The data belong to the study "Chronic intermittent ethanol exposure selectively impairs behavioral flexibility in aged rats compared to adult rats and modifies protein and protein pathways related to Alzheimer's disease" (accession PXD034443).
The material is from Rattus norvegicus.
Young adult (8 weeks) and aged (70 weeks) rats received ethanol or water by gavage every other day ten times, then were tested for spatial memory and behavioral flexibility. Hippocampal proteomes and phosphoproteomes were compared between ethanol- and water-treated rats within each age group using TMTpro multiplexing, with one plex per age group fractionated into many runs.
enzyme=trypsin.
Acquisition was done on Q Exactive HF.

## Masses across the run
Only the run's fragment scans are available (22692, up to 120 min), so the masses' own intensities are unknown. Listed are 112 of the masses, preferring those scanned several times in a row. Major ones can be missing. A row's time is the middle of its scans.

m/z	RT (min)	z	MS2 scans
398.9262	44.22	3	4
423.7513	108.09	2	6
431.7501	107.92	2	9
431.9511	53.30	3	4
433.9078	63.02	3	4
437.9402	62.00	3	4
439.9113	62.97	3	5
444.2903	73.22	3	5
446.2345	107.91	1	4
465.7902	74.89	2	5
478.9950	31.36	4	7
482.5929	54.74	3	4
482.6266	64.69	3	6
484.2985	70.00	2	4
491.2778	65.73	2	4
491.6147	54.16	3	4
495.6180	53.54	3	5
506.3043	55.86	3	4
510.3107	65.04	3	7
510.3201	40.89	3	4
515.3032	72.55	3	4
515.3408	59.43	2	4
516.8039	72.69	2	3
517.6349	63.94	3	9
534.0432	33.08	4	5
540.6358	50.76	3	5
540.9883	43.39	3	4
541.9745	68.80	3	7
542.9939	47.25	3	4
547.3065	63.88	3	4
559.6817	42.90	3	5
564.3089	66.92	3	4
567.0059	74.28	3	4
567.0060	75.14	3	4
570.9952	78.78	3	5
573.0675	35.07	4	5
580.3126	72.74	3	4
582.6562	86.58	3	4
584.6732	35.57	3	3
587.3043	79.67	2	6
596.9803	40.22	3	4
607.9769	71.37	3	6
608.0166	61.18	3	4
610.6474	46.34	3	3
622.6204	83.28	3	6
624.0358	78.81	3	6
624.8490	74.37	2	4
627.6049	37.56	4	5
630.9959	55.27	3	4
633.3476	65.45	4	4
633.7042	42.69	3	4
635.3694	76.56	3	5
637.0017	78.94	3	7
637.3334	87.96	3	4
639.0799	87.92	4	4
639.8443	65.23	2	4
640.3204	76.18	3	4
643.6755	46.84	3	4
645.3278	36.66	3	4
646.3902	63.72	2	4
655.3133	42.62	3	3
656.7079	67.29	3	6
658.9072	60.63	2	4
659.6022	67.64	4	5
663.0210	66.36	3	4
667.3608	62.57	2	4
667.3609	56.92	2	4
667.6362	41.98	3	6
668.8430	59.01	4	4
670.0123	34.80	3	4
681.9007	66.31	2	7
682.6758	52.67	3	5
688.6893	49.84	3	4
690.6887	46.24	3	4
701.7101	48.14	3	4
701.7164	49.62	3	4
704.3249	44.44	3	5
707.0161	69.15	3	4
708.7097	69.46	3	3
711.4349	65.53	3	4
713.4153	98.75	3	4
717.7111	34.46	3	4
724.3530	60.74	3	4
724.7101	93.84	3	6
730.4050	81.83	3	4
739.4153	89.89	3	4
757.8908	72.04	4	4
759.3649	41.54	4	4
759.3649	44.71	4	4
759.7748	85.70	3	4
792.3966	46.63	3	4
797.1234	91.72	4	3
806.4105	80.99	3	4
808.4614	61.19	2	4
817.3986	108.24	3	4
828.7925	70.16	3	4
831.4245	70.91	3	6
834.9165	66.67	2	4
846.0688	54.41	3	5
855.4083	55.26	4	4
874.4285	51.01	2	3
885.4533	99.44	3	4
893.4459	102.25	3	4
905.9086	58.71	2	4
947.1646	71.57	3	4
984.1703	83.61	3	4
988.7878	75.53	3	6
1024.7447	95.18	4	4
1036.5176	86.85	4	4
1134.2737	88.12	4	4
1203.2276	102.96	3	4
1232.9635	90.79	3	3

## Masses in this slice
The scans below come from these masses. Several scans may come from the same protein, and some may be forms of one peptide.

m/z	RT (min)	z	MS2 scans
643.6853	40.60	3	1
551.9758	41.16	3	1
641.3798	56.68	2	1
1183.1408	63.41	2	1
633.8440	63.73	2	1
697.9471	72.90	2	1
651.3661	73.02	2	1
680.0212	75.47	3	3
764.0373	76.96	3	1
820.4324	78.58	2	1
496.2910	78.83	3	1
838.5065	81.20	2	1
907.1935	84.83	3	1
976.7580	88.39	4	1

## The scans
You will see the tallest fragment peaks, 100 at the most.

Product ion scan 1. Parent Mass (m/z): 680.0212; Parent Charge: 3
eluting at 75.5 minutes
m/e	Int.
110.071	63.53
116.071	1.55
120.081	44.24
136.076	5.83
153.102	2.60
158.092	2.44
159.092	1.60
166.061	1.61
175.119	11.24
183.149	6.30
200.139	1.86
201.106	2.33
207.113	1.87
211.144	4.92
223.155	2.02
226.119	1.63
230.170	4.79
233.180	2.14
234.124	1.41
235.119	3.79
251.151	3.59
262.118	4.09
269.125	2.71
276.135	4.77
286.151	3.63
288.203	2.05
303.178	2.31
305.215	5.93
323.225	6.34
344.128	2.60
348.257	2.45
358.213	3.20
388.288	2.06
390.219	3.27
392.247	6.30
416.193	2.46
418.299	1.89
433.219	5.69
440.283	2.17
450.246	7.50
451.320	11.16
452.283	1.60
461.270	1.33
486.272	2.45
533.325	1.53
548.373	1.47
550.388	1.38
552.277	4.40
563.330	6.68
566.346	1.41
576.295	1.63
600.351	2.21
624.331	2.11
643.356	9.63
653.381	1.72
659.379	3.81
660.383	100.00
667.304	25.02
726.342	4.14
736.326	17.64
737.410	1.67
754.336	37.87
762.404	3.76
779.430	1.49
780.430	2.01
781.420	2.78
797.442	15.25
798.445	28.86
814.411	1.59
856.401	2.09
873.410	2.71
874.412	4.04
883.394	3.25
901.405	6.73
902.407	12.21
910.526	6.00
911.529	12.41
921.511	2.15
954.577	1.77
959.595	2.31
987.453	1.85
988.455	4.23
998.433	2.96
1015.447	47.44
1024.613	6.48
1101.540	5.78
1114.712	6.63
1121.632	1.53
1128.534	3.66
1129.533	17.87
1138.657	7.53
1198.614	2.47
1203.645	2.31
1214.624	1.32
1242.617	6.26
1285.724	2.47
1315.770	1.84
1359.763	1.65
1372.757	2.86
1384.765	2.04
Annotation: [(110.071, "immonium H"), (120.081, "immonium F"), (158.092, "y1-NH3+"), (175.119, "y1+"), (183.149, "internal-PI-CO"), (211.144, "internal-PI"), (223.155, "internal-LH-CO"), (234.124, "internal-FN-CO"), (235.119, "internal-HP"), (251.151, "internal-LH"), (262.118, "internal-FN"), (276.135, "internal-FQ"), (286.151, "y2-NH3+"), (303.178, "y2+"), (305.215, "intact tag"), (358.213, "internal-PIF"), (392.247, "b1+"), (433.219, "y3-NH3+"), (450.246, "y3+"), (486.272, "internal-PIFQ"), (552.277, "b2+"), (563.330, "y4+"), (643.356, "y5-NH3+"), (660.383, "y5+"), (667.304, "b3+"), (726.342, "a4+"), (736.326, "b4-H2O+"), (754.336, "b4+"), (797.442, "y6+"), (873.410, "a5+"), (883.394, "b5-H2O+"), (901.405, "b5+"), (910.526, "y7+"), (987.453, "a6+"), (1015.447, "b6+"), (1128.534, "b7+")]
Proposed peptide: (+304.21)-SC(+57.02)DSFNLLHPIFQR
Assignment confidence: 99%
Protein: Similar to CG31653-PA, isoform CRA_a (Bltp3b, A6IFS5)

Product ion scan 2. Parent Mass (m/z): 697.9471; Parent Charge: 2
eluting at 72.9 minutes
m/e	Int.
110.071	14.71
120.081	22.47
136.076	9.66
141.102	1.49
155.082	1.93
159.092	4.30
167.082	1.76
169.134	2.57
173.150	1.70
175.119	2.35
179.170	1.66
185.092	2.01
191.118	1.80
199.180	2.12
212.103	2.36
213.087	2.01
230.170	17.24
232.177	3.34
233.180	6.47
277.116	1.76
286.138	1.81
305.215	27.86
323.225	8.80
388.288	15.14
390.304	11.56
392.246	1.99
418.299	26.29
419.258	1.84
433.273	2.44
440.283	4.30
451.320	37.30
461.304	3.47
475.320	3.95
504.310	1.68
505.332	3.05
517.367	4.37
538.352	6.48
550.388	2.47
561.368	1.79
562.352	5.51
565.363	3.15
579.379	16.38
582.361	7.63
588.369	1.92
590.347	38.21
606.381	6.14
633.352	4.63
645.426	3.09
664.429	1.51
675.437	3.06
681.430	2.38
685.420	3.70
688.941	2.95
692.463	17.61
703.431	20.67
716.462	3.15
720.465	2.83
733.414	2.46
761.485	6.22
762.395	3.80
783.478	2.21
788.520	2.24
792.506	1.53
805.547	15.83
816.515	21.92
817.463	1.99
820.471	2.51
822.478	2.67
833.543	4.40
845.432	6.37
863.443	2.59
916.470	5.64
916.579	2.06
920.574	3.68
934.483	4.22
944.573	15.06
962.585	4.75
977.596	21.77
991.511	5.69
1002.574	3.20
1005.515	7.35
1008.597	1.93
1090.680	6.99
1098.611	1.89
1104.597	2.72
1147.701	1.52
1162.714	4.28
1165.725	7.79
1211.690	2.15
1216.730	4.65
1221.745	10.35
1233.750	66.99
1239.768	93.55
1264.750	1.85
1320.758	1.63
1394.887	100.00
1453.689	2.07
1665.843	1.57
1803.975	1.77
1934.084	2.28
Annotation: [(286.138, "internal-GDI"), (305.215, "intact tag"), (390.304, "a1+"), (418.299, "b1+"), (451.320, "y1+"), (475.320, "b2+"), (561.368, "y2-H2O+"), (562.352, "a3+"), (579.379, "y2+"), (590.347, "b3+"), (675.437, "y3-NH3+"), (685.420, "b4-H2O+"), (688.941, "prec-H2O++"), (692.463, "y3+"), (703.431, "b4+"), (788.520, "y4-NH3+"), (805.547, "y4+"), (816.515, "b5+"), (916.579, "a6+"), (920.574, "y5+"), (944.573, "b6+"), (977.596, "y6+"), (1394.887, "prec+")]
Proposed peptide: (+304.21)-IGDILQK(+304.21)
Assignment confidence: 80%
Could also be: (+304.21)-LGDLLQK(+304.21) 10%; (+304.21)-LGDILQK(+304.21) 10%
Protein: FYVE, RhoGEF and PH domain-containing protein 4 (Fgd4, O88387)

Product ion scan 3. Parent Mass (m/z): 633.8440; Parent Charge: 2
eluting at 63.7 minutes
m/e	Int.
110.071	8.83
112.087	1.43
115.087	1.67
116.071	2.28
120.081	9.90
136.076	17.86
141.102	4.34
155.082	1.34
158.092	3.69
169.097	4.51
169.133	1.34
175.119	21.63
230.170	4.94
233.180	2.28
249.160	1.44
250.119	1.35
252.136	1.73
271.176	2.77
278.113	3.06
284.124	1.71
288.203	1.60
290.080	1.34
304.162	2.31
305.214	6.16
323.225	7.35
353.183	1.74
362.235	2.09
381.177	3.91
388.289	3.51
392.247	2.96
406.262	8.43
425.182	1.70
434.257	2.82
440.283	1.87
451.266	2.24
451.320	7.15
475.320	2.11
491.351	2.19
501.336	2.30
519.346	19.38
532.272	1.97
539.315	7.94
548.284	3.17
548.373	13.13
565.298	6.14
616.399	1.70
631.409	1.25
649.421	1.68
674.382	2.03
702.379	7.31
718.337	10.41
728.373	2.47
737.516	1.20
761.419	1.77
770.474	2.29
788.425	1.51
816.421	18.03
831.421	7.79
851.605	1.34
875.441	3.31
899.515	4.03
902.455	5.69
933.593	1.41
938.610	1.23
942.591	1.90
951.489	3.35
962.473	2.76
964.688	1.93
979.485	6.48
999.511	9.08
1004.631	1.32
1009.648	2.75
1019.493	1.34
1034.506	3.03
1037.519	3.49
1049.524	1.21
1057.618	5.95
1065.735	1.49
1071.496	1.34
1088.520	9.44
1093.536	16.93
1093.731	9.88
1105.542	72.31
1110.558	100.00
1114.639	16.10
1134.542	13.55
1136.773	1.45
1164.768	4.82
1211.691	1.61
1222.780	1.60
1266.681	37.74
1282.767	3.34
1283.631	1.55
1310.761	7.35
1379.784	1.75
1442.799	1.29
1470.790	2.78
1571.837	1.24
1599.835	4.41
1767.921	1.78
Annotation: [(112.087, "immonium R-NH3"), (120.081, "immonium F"), (136.076, "immonium Y"), (158.092, "y1-NH3+"), (175.119, "y1+"), (271.176, "y2-NH3+"), (288.203, "y2+"), (305.214, "intact tag"), (392.247, "b1+"), (451.266, "y3+"), (539.315, "b2+"), (548.284, "y4-NH3+"), (674.382, "a3+"), (702.379, "b3+"), (728.373, "y5+"), (788.425, "a4+"), (816.421, "b4+"), (875.441, "y6+"), (951.489, "a5+"), (979.485, "b5+"), (1266.681, "prec+")]
Proposed peptide: (+304.21)-SFYNYLR
Assignment confidence: 99%
Protein: Dmx-like 2 (Dmxl2, F1M3W5)

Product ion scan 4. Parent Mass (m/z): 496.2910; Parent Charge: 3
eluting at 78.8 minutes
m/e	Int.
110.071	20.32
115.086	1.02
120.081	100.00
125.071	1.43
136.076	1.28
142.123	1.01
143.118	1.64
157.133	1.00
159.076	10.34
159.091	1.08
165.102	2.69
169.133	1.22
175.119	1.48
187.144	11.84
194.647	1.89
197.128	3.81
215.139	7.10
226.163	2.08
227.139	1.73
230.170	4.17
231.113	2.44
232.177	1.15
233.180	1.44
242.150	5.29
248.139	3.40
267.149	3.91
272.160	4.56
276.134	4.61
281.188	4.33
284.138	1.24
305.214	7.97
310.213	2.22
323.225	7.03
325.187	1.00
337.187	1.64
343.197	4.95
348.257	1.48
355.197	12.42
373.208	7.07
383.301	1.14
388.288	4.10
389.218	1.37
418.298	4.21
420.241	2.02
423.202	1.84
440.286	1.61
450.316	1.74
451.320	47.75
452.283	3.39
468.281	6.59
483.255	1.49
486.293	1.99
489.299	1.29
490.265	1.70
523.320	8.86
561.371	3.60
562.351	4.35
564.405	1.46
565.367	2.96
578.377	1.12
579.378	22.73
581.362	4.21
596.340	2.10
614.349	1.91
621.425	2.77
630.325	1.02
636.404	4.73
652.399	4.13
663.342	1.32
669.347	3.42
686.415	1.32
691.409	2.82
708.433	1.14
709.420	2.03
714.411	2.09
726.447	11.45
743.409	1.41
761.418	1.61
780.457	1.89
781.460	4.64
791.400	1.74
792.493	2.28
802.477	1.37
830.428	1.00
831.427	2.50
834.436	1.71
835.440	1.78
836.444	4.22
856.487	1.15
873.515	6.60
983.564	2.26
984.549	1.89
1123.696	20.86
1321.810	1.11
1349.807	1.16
Annotation: [(120.081, "immonium F"), (159.076, "b2+"), (187.144, "internal-LT-CO"), (197.128, "internal-LT-H2O"), (215.139, "internal-LT"), (226.163, "y1++"), (242.150, "internal-IQ"), (248.139, "internal-QF-CO"), (272.160, "b3+"), (276.134, "internal-QF"), (305.214, "intact tag"), (325.187, "internal-TIQ-H2O"), (343.197, "internal-TIQ"), (355.197, "b4-H2O+"), (373.208, "b4+"), (389.218, "internal-IQF"), (423.202, "internal-QFF"), (451.320, "y1+"), (468.281, "b5-H2O+"), (486.293, "b5+"), (490.265, "internal-TIQF"), (561.371, "y2-H2O+"), (562.351, "y2-NH3+"), (579.378, "y2+"), (596.340, "b6-H2O+"), (614.349, "b6+"), (691.409, "y9-H2O++"), (708.433, "y3-H2O+"), (709.420, "y3-NH3+"), (726.447, "y3+"), (743.409, "b7-H2O+"), (761.418, "b7+"), (856.487, "y4-NH3+"), (873.515, "y4+"), (984.549, "y5-NH3+")]
Proposed peptide: SALTIQFFQK(+304.21)
Assignment confidence: 99%
Protein: Ras-related protein M-Ras (Mras, P97538)

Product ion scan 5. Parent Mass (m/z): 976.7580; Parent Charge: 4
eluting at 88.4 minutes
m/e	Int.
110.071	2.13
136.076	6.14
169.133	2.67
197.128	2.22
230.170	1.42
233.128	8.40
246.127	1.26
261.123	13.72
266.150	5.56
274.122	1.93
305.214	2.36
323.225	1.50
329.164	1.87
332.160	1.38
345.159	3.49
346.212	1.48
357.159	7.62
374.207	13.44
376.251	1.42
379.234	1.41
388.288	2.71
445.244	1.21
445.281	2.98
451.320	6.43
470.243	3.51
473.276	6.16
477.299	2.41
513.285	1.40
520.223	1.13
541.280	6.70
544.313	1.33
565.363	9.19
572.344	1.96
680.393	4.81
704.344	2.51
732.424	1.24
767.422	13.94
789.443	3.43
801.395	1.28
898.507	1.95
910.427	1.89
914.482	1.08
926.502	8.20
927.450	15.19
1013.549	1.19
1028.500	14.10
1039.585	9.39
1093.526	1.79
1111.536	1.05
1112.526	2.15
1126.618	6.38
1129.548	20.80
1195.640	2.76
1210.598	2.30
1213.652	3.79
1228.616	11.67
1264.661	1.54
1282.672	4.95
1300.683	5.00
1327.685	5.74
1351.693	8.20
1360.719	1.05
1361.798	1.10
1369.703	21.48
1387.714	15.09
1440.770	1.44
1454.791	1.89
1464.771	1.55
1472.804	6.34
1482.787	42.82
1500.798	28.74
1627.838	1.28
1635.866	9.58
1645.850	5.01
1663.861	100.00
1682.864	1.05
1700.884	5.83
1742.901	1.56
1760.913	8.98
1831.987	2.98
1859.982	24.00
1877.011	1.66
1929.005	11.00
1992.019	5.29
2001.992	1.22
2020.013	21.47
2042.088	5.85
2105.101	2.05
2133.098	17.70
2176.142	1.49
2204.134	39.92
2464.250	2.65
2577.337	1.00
Annotation: [(110.071, "immonium H"), (136.076, "immonium Y"), (169.133, "internal-PV-CO"), (197.128, "internal-PV"), (233.128, "internal-YP-CO"), (246.127, "internal-C(+57.02)L-CO"), (261.123, "internal-YP"), (274.122, "internal-C(+57.02)L"), (305.214, "intact tag"), (332.160, "internal-APY"), (345.159, "internal-C(+57.02)LA"), (357.159, "internal-PVC(+57.02)"), (374.207, "internal-IYP"), (376.251, "b1+"), (445.244, "internal-LAPY"), (451.320, "y1+"), (470.243, "internal-PVC(+57.02)L"), (473.276, "internal-IYPV"), (477.299, "b2+"), (520.223, "internal-YPVC(+57.02)"), (541.280, "internal-PVC(+57.02)LA"), (565.363, "y2+"), (572.344, "internal-PYLVV"), (680.393, "y3+"), (732.424, "b5+"), (767.422, "y4+"), (789.443, "b6+"), (898.507, "a7+"), (910.427, "y5-NH3+"), (926.502, "b7+"), (927.450, "y5+"), (1028.500, "y6+"), (1039.585, "b8+"), (1111.536, "y7-H2O+"), (1112.526, "y7-NH3+"), (1126.618, "b9+"), (1129.548, "y7+"), (1195.640, "b10-H2O+"), (1210.598, "y8-H2O+"), (1213.652, "b10+"), (1228.616, "y8+"), (1282.672, "b11-H2O+"), (1300.683, "b11+"), (1327.685, "y9+"), (1369.703, "b12-H2O+"), (1387.714, "b12+"), (1440.770, "y10+"), (1472.804, "a13+"), (1482.787, "b13-H2O+"), (1500.798, "b13+"), (1635.866, "a14+"), (1645.850, "b14-H2O+"), (1663.861, "b14+"), (1682.864, "y12-H2O+"), (1700.884, "y12+"), (1742.901, "b15-H2O+"), (1760.913, "b15+"), (1831.987, "a16+"), (1859.982, "b16+"), (1992.019, "a17+"), (2001.992, "b17-H2O+"), (2020.013, "b17+"), (2105.101, "a18+"), (2133.098, "b18+"), (2176.142, "a19+"), (2204.134, "b19+"), (2464.250, "b21+"), (2577.337, "b22+")]
Proposed peptide: (+304.21)-ATPSAGHLSSSSIYPVC(+57.02)LAPYLVVTTC(+57.02)SDNK(+304.21)
Assignment confidence: 99%
Protein: Dmx-like 2 (Dmxl2, F1M3W5)

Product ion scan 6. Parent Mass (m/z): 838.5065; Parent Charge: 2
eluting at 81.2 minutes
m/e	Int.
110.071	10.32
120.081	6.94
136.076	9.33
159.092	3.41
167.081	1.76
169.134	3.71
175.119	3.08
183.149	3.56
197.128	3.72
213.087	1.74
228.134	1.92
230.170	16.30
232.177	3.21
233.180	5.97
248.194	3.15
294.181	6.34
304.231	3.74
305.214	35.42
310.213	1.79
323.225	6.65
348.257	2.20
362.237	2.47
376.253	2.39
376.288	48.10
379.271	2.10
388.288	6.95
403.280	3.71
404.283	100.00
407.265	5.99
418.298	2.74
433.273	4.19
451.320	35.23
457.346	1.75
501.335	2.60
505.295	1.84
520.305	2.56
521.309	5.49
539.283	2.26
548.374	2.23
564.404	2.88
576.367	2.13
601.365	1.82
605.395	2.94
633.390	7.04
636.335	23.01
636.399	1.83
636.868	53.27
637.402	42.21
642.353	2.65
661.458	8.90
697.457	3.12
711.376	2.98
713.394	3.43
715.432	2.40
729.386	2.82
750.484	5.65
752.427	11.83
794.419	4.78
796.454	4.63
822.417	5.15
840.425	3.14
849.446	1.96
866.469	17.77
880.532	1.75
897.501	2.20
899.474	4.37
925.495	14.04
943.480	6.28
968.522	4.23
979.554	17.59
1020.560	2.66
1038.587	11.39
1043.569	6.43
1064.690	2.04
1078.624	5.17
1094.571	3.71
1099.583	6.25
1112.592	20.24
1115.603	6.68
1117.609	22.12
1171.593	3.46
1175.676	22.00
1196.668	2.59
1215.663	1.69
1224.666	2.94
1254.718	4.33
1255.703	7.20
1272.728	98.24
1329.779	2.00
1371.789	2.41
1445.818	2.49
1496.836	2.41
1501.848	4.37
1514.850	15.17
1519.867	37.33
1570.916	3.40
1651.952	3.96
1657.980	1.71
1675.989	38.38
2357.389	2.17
Annotation: [(159.092, "immonium W"), (169.134, "internal-PV-CO"), (197.128, "internal-PV"), (228.134, "internal-LN"), (294.181, "internal-PPV"), (305.214, "intact tag"), (310.213, "internal-PVL"), (376.288, "a1+"), (404.283, "b1+"), (407.265, "internal-PPVL"), (451.320, "y1+"), (501.335, "b2+"), (521.309, "internal-PPVLN"), (539.283, "internal-PVLND"), (636.335, "internal-PPVLND"), (636.868, "y8++"), (637.402, "y2+"), (697.457, "b4+"), (752.427, "y3+"), (849.446, "y4-NH3+"), (866.469, "y4+"), (979.554, "y5+"), (1078.624, "y6+"), (1175.676, "y7+"), (1254.718, "y8-H2O+"), (1255.703, "y8-NH3+"), (1272.728, "y8+")]
Proposed peptide: (+304.21)-VPPVLNDWK(+304.21)
Assignment confidence: 99%
Protein: Dmx-like 2 (Dmxl2, F1M3W5)
Further peaks fit a co-eluting peptide: (+304.21)-GTGLYELWK(+304.21) (2+), giving b3+ 520.305, b4+ 633.390, y3+ 750.484, b5+ 796.454, b6+ 925.495, b7+ 1038.587, b8+ 1224.666

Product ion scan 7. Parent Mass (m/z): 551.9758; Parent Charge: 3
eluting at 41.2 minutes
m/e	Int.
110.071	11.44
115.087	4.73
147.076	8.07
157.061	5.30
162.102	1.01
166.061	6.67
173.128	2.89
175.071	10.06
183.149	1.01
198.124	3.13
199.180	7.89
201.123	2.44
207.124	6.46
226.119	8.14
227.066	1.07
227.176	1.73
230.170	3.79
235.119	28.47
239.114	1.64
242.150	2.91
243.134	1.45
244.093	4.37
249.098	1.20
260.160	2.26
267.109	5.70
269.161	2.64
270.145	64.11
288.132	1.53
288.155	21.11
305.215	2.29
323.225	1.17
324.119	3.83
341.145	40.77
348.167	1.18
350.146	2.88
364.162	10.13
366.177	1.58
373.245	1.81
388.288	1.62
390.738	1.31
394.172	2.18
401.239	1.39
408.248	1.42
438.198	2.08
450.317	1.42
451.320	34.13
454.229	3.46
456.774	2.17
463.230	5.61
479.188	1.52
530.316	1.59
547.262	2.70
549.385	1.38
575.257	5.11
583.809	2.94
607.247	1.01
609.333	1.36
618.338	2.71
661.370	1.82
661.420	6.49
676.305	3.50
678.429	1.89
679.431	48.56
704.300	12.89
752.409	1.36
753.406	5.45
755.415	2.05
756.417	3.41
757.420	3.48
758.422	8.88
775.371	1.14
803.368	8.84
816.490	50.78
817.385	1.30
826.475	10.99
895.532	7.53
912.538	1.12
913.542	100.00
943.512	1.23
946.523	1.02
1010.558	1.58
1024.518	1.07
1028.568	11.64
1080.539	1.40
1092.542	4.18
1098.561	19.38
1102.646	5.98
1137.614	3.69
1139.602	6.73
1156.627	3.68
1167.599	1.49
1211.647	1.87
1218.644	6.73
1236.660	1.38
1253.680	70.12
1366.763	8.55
Annotation: [(110.071, "immonium H"), (147.076, "a2+"), (157.061, "b2-H2O+"), (173.128, "internal-SI-CO"), (175.071, "b2+"), (198.124, "internal-PQ-CO"), (199.180, "internal-II-CO"), (201.123, "internal-SI"), (207.124, "internal-PH-CO"), (226.119, "internal-PQ"), (227.176, "internal-II"), (235.119, "internal-PH"), (239.114, "internal-HE-CO"), (244.093, "internal-QD"), (249.098, "internal-HE-H2O"), (260.160, "a3+"), (267.109, "internal-HE"), (270.145, "b3-H2O+"), (288.155, "b3+"), (305.215, "intact tag"), (341.145, "internal-PQD"), (348.167, "internal-HEV-H2O"), (350.146, "internal-DPH"), (364.162, "internal-PHE"), (366.177, "internal-HEV"), (373.245, "a4+"), (401.239, "b4+"), (438.198, "internal-PQDP"), (451.320, "y1+"), (454.229, "internal-IPQD"), (463.230, "internal-PHEV"), (479.188, "internal-DPHE"), (575.257, "internal-PQDPH"), (618.338, "y8-H2O++"), (661.420, "y3-H2O+"), (679.431, "y3+"), (704.300, "internal-PQDPHE"), (816.490, "y4+"), (895.532, "y5-H2O+"), (913.542, "y5+"), (1010.558, "y6-H2O+"), (1028.568, "y6+"), (1139.602, "y7-NH3+"), (1156.627, "y7+"), (1236.660, "y8-NH3+"), (1253.680, "y8+"), (1366.763, "y9+")]
Proposed peptide: SSIIPQDPHEVK(+304.21)
Assignment confidence: 99%
Protein: Dmx-like 2 (Dmxl2, F1M3W5)

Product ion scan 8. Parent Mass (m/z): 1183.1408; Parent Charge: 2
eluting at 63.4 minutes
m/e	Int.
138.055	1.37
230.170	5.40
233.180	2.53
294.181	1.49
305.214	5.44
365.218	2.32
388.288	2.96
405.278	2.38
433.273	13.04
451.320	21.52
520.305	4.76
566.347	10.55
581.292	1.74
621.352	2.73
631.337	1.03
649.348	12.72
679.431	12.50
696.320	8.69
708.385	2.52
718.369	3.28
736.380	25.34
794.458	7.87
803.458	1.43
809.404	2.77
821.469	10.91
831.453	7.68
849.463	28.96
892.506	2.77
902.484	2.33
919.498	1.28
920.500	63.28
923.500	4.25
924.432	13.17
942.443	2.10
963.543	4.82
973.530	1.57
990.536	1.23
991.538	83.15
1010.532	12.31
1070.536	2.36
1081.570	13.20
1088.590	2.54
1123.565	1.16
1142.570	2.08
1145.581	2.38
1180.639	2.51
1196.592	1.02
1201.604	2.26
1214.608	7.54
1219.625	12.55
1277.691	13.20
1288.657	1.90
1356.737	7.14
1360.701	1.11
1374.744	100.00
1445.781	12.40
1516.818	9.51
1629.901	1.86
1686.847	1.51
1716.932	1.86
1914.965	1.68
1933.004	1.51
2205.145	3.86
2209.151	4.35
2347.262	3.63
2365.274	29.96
Annotation: [(294.181, "internal-PPV"), (305.214, "intact tag"), (365.218, "internal-APPV"), (405.278, "a1+"), (433.273, "b1+"), (451.320, "y1+"), (520.305, "b2+"), (566.347, "y2+"), (581.292, "internal-PPVASE"), (621.352, "a3+"), (631.337, "b3-H2O+"), (649.348, "b3+"), (679.431, "y3+"), (708.385, "a4+"), (718.369, "b4-H2O+"), (736.380, "b4+"), (794.458, "y4+"), (821.469, "a5+"), (831.453, "b5-H2O+"), (849.463, "b5+"), (892.506, "a6+"), (902.484, "b6-H2O+"), (920.500, "b6+"), (923.500, "y5+"), (963.543, "a7+"), (973.530, "b7-H2O+"), (991.538, "b7+"), (1010.532, "y6+"), (1081.570, "y7+"), (1088.590, "b8+"), (1180.639, "y8+"), (1277.691, "y9+"), (1356.737, "y10-H2O+"), (1374.744, "y10+"), (1445.781, "y11+"), (1516.818, "y12+"), (1629.901, "y13+"), (1686.847, "b14+"), (1716.932, "y14+"), (1914.965, "b16+"), (1933.004, "y16+"), (2365.274, "prec+")]
Proposed peptide: (+304.21)-QSESIAAPPVASEDIDK(+304.21)
Assignment confidence: 99%
Protein: Dmx-like 2 (Dmxl2, F1M3W5)

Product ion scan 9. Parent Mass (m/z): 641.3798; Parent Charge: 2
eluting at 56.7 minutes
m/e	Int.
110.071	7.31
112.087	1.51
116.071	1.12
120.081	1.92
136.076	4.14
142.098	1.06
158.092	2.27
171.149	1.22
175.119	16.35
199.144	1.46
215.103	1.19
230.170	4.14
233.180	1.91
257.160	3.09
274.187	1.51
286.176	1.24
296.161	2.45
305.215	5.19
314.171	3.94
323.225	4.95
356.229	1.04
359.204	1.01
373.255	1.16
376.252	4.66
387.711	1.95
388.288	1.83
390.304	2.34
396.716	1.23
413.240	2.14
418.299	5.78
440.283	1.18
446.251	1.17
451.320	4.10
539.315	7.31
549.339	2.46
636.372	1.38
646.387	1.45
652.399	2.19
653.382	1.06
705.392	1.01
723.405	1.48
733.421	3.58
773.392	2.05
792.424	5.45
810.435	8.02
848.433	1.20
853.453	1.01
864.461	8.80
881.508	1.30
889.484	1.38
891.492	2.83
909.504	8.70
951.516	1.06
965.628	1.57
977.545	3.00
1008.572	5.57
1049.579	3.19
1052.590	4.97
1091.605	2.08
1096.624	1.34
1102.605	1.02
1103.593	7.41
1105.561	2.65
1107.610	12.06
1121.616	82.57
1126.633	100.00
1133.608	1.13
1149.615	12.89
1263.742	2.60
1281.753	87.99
Annotation: [(112.087, "immonium R-NH3"), (158.092, "y1-NH3+"), (175.119, "y1+"), (257.160, "y2-NH3+"), (274.187, "y2+"), (305.215, "intact tag"), (356.229, "y3-NH3+"), (373.255, "y3+"), (390.304, "a1+"), (418.299, "b1+"), (549.339, "b2+"), (636.372, "b3+"), (646.387, "y6+"), (705.392, "b4-H2O+"), (723.405, "b4+"), (733.421, "y7+"), (792.424, "b5-H2O+"), (810.435, "b5+"), (864.461, "y8+"), (881.508, "a6+"), (891.492, "b6-H2O+"), (909.504, "b6+"), (1008.572, "b7+"), (1281.753, "prec+")]
Proposed peptide: (+304.21)-LMSSSVVVR
Assignment confidence: 99%
Protein: Similar to CG31653-PA, isoform CRA_a (Bltp3b, A6IFS5)

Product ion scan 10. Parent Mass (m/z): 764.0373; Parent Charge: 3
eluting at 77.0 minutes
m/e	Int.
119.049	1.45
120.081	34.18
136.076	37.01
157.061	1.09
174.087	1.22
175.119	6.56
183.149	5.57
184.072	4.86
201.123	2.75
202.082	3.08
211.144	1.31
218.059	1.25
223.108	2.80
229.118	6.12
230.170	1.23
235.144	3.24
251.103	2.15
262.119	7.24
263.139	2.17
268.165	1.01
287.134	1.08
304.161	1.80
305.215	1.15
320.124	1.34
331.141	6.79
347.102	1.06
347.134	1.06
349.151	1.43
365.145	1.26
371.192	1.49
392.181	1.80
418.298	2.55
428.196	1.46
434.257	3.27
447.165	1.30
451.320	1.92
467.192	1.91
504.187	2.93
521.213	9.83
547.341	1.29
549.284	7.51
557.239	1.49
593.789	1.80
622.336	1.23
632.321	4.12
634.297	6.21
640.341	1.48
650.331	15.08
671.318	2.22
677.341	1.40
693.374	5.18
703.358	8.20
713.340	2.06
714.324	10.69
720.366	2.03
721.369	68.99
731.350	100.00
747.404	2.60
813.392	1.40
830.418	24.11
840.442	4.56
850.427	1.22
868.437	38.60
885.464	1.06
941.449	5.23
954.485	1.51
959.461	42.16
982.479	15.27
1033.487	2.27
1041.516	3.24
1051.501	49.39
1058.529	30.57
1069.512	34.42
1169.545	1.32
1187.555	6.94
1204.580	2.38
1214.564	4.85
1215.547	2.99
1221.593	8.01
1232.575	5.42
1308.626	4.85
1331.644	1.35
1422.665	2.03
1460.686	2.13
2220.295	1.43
Annotation: [(120.081, "immonium F"), (136.076, "immonium Y"), (174.087, "internal-NS-CO"), (175.119, "y1+"), (183.149, "internal-PI-CO"), (184.072, "internal-NS-H2O"), (201.123, "internal-VE-CO"), (202.082, "internal-NS"), (211.144, "internal-PI"), (218.059, "internal-GC(+57.02)"), (223.108, "internal-SY-CO"), (229.118, "internal-VE"), (235.144, "internal-YV-CO"), (251.103, "internal-SY"), (262.119, "internal-FN"), (263.139, "internal-YV"), (268.165, "internal-PIG"), (287.134, "y2-NH3+"), (304.161, "y2+"), (305.215, "intact tag"), (331.141, "internal-IGC(+57.02)"), (347.102, "internal-GC(+57.02)E"), (347.134, "internal-NSY-H2O"), (349.151, "internal-FNS"), (365.145, "internal-NSY"), (392.181, "internal-YVE"), (428.196, "internal-PIGC(+57.02)"), (434.257, "b1+"), (447.165, "y3-NH3+"), (504.187, "y4-NH3+"), (521.213, "y4+"), (549.284, "b2+"), (557.239, "internal-PIGC(+57.02)E"), (622.336, "a3+"), (632.321, "b3-H2O+"), (634.297, "y5+"), (650.331, "b3+"), (693.374, "a4+"), (703.358, "b4-H2O+"), (713.340, "y6-H2O+"), (714.324, "y6-NH3+"), (721.369, "b4+"), (731.350, "y6+"), (813.392, "y7-NH3+"), (830.418, "y7+"), (840.442, "a5+"), (850.427, "b5-H2O+"), (868.437, "b5+"), (941.449, "y8-H2O+"), (954.485, "a6+"), (959.461, "y8+"), (982.479, "b6+"), (1041.516, "a7+"), (1051.501, "b7-H2O+"), (1058.529, "y9+"), (1069.512, "b7+"), (1204.580, "a8+"), (1214.564, "b8-H2O+"), (1215.547, "b8-NH3+"), (1221.593, "y10+"), (1232.575, "b8+"), (1308.626, "y11+"), (1331.644, "b9+"), (1422.665, "y12+"), (1460.686, "b10+")]
Proposed peptide: (+304.21)-EDTAFNSYVEVPIGC(+57.02)ER
Assignment confidence: 99%
Protein: Plexin-A4 (Plxna4, D3ZES7)

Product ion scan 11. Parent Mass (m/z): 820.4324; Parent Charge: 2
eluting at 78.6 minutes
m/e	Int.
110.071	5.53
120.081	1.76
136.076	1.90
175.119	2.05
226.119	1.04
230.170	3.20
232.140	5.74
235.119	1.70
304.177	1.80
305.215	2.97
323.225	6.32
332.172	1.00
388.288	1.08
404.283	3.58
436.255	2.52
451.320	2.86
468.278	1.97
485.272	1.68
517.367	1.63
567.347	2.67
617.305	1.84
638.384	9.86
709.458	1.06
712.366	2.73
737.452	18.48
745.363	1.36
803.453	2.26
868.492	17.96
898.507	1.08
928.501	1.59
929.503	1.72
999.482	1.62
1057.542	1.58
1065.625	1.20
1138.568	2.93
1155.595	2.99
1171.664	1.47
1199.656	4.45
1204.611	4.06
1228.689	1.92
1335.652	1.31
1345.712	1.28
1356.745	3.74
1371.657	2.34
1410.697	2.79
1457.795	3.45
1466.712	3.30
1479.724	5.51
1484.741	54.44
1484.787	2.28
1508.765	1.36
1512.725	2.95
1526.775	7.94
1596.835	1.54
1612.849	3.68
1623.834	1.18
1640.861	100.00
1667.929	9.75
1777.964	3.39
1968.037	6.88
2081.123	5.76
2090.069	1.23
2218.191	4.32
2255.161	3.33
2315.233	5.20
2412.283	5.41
Annotation: [(120.081, "immonium F"), (305.215, "intact tag"), (436.255, "b1+"), (485.272, "y4+"), (712.366, "b3+"), (928.501, "y7+"), (929.503, "y7+ 13C"), (1057.542, "y8+"), (1138.568, "b6-NH3+"), (1155.595, "b6+"), (1204.611, "y9+"), (1508.765, "b9+")]
Proposed peptide: (+304.21)-MFEWTRPQQL
Assignment confidence: 90%
Protein: Dmx-like 2 (Dmxl2, F1M3W5)

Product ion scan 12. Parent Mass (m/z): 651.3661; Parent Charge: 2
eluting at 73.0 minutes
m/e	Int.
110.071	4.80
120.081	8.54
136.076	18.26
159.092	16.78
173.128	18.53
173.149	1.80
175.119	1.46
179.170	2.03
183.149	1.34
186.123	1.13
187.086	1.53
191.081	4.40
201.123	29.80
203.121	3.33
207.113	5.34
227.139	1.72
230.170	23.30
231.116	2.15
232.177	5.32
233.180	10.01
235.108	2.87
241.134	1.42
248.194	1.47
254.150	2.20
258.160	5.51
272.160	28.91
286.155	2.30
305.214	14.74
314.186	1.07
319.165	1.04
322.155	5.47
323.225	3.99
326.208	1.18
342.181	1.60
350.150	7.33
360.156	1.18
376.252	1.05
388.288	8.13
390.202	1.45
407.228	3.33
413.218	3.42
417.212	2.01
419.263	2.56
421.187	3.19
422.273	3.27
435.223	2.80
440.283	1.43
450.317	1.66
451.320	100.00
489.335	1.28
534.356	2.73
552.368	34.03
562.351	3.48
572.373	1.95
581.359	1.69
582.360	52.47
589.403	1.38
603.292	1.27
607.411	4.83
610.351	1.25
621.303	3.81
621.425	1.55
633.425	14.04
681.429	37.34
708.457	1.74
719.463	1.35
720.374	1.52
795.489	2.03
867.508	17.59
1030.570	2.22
Annotation: [(136.076, "immonium Y"), (159.092, "immonium W"), (173.128, "a2+"), (201.123, "b2+"), (203.121, "internal-VM-CO"), (207.113, "internal-AY-CO"), (231.116, "internal-VM"), (235.108, "internal-AY"), (254.150, "b3-H2O+"), (258.160, "internal-WV-CO"), (272.160, "b3+"), (286.155, "internal-WV"), (305.214, "intact tag"), (322.155, "internal-YW-CO"), (350.150, "internal-YW"), (407.228, "a4+"), (417.212, "b4-H2O+"), (421.187, "internal-AYW"), (435.223, "b4+"), (451.320, "y1+"), (582.360, "y2+"), (603.292, "b5-H2O+"), (621.303, "b5+"), (681.429, "y3+"), (720.374, "b6+"), (867.508, "y4+"), (1030.570, "y5+")]
Proposed peptide: SLAYWVMK(+304.21)
Assignment confidence: 99%
Protein: Dmx-like 2 (Dmxl2, F1M3W5)

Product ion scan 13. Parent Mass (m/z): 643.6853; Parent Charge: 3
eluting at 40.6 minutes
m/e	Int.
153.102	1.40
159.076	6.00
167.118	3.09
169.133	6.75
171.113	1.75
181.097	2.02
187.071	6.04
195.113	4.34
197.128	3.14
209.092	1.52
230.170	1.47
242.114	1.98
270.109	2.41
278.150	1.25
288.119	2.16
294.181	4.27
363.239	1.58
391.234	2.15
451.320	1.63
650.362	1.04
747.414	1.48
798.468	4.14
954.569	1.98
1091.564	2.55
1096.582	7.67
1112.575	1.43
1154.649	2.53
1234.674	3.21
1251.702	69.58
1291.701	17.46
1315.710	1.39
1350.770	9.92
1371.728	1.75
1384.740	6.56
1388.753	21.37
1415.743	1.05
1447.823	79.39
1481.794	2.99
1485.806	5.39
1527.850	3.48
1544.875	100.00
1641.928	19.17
Annotation: [(159.076, "a2+"), (167.118, "internal-PP-CO"), (169.133, "internal-PV-CO"), (187.071, "b2+"), (195.113, "internal-PP"), (197.128, "internal-PV"), (270.109, "b3-H2O+"), (288.119, "b3+"), (294.181, "internal-PPV"), (391.234, "internal-PPPV"), (451.320, "y1+"), (650.362, "internal-PVPAER"), (798.468, "y4+"), (954.569, "y5+"), (1154.649, "y7+"), (1234.674, "y8-NH3+"), (1251.702, "y8+"), (1350.770, "y9+"), (1447.823, "y10+"), (1527.850, "y11-NH3+"), (1544.875, "y11+"), (1641.928, "y12+")]
Proposed peptide: DATPPPVPAERPSYK(+304.21)
Assignment confidence: 99%
Protein: Dmx-like 2 (Dmxl2, F1M3W5)

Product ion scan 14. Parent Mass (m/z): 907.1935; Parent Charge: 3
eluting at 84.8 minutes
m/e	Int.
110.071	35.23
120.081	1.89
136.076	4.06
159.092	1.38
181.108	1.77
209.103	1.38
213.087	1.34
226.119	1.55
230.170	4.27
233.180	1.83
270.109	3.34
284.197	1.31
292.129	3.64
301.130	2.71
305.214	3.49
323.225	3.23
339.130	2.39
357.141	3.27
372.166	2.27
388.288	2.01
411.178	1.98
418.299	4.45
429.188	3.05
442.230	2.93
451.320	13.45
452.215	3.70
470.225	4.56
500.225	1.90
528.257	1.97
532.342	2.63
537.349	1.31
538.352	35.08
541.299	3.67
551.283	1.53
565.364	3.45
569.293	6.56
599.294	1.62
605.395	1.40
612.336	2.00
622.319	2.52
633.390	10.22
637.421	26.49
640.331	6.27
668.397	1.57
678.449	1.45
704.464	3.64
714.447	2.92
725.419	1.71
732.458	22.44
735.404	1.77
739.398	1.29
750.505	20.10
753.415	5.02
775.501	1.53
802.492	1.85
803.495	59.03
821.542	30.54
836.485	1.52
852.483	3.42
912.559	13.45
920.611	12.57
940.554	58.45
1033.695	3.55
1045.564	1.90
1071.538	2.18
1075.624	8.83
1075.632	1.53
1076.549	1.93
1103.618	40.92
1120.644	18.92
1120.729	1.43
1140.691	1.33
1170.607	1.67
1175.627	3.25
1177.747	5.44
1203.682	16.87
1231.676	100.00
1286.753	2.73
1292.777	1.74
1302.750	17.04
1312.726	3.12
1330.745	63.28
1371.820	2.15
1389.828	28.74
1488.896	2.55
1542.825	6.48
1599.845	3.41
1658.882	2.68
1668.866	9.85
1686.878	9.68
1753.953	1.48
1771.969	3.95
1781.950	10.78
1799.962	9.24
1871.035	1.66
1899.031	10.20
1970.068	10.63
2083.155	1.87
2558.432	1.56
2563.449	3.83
Annotation: [(110.071, "immonium H"), (136.076, "immonium Y"), (181.108, "internal-AH-CO"), (209.103, "internal-AH"), (213.087, "internal-PD"), (270.109, "internal-PDG"), (284.197, "internal-LVA"), (292.129, "internal-YQ"), (301.130, "internal-HY"), (305.214, "intact tag"), (357.141, "internal-PDGS"), (372.166, "internal-AHY"), (418.299, "b1+"), (429.188, "internal-HYQ"), (451.320, "y1+"), (470.225, "internal-PDGSL"), (500.225, "internal-AHYQ"), (528.257, "internal-HYQV"), (532.342, "b2+"), (538.352, "y2+"), (569.293, "internal-PDGSLV"), (605.395, "a3+"), (633.390, "b3+"), (637.421, "y3+"), (704.464, "a4+"), (714.447, "b4-H2O+"), (732.458, "b4+"), (750.505, "y4+"), (775.501, "a5+"), (803.495, "b5+"), (821.542, "y5+"), (912.559, "a6+"), (920.611, "y6+"), (940.554, "b6+"), (1033.695, "y7+"), (1075.624, "a7+"), (1103.618, "b7+"), (1120.729, "y8+"), (1177.747, "y9+"), (1203.682, "a8+"), (1231.676, "b8+"), (1292.777, "y10+"), (1302.750, "a9+"), (1312.726, "b9-H2O+"), (1330.745, "b9+"), (1371.820, "y11-H2O+"), (1389.828, "y11+"), (1488.896, "y12+"), (1542.825, "b11+"), (1599.845, "b12+"), (1658.882, "a13+"), (1668.866, "b13-H2O+"), (1686.878, "b13+"), (1771.969, "a14+"), (1781.950, "b14-H2O+"), (1799.962, "b14+"), (1871.035, "a15+"), (1899.031, "b15+"), (1970.068, "b16+"), (2083.155, "b17+")]
Proposed peptide: (+304.21)-LNTVAHYQVPDGSLVALVSK(+304.21)
Assignment confidence: 99%
Protein: Plexin-A4 (Plxna4, D3ZES7)

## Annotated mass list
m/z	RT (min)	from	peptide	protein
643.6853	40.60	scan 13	DATPPPVPAERPSYK(+304.21)	Dmxl2
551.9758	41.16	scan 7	SSIIPQDPHEVK(+304.21)	Dmxl2
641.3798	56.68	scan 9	(+304.21)-LMSSSVVVR	Bltp3b
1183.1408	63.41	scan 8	(+304.21)-QSESIAAPPVASEDIDK(+304.21)	Dmxl2
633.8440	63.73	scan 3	(+304.21)-SFYNYLR	Dmxl2
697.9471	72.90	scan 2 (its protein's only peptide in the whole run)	(+304.21)-IGDILQK(+304.21) (I or L uncertain)	Fgd4 (rests on one peptide)
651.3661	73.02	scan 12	SLAYWVMK(+304.21)	Dmxl2
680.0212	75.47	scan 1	(+304.21)-SC(+57.02)DSFNLLHPIFQR	Bltp3b
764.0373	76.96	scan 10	(+304.21)-EDTAFNSYVEVPIGC(+57.02)ER	Plxna4
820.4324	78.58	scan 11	(+304.21)-MFEWTRPQQL	Dmxl2
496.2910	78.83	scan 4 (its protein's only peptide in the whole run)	SALTIQFFQK(+304.21)	Mras (rests on one peptide)
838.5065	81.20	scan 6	(+304.21)-VPPVLNDWK(+304.21)	Dmxl2
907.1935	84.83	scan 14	(+304.21)-LNTVAHYQVPDGSLVALVSK(+304.21)	Plxna4
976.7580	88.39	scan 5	(+304.21)-ATPSAGHLSSSSIYPVC(+57.02)LAPYLVVTTC(+57.02)SDNK(+304.21)	Dmxl2

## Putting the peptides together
- Scans 1 and 9: 2 peptides of Similar to CG31653-PA, isoform CRA_a (Bltp3b, A6IFS5). These scans cover residues 453-461 and 646-659 of its 1467 residues.
- Scans 3, 5, 6, 7, 8, 11, 12 and 13: 8 peptides of Dmx-like 2 (Dmxl2, F1M3W5). These scans cover residues 153-161, 205-216, 995-1025, 1800-1807, 1840-1846, 2396-2412, 2430-2444 and 2809-2818 of its 3056 residues.
- Scans 10 and 14: 2 peptides of Plexin-A4 (Plxna4, D3ZES7). These scans cover residues 285-301 and 1580-1599 of its 1893 residues.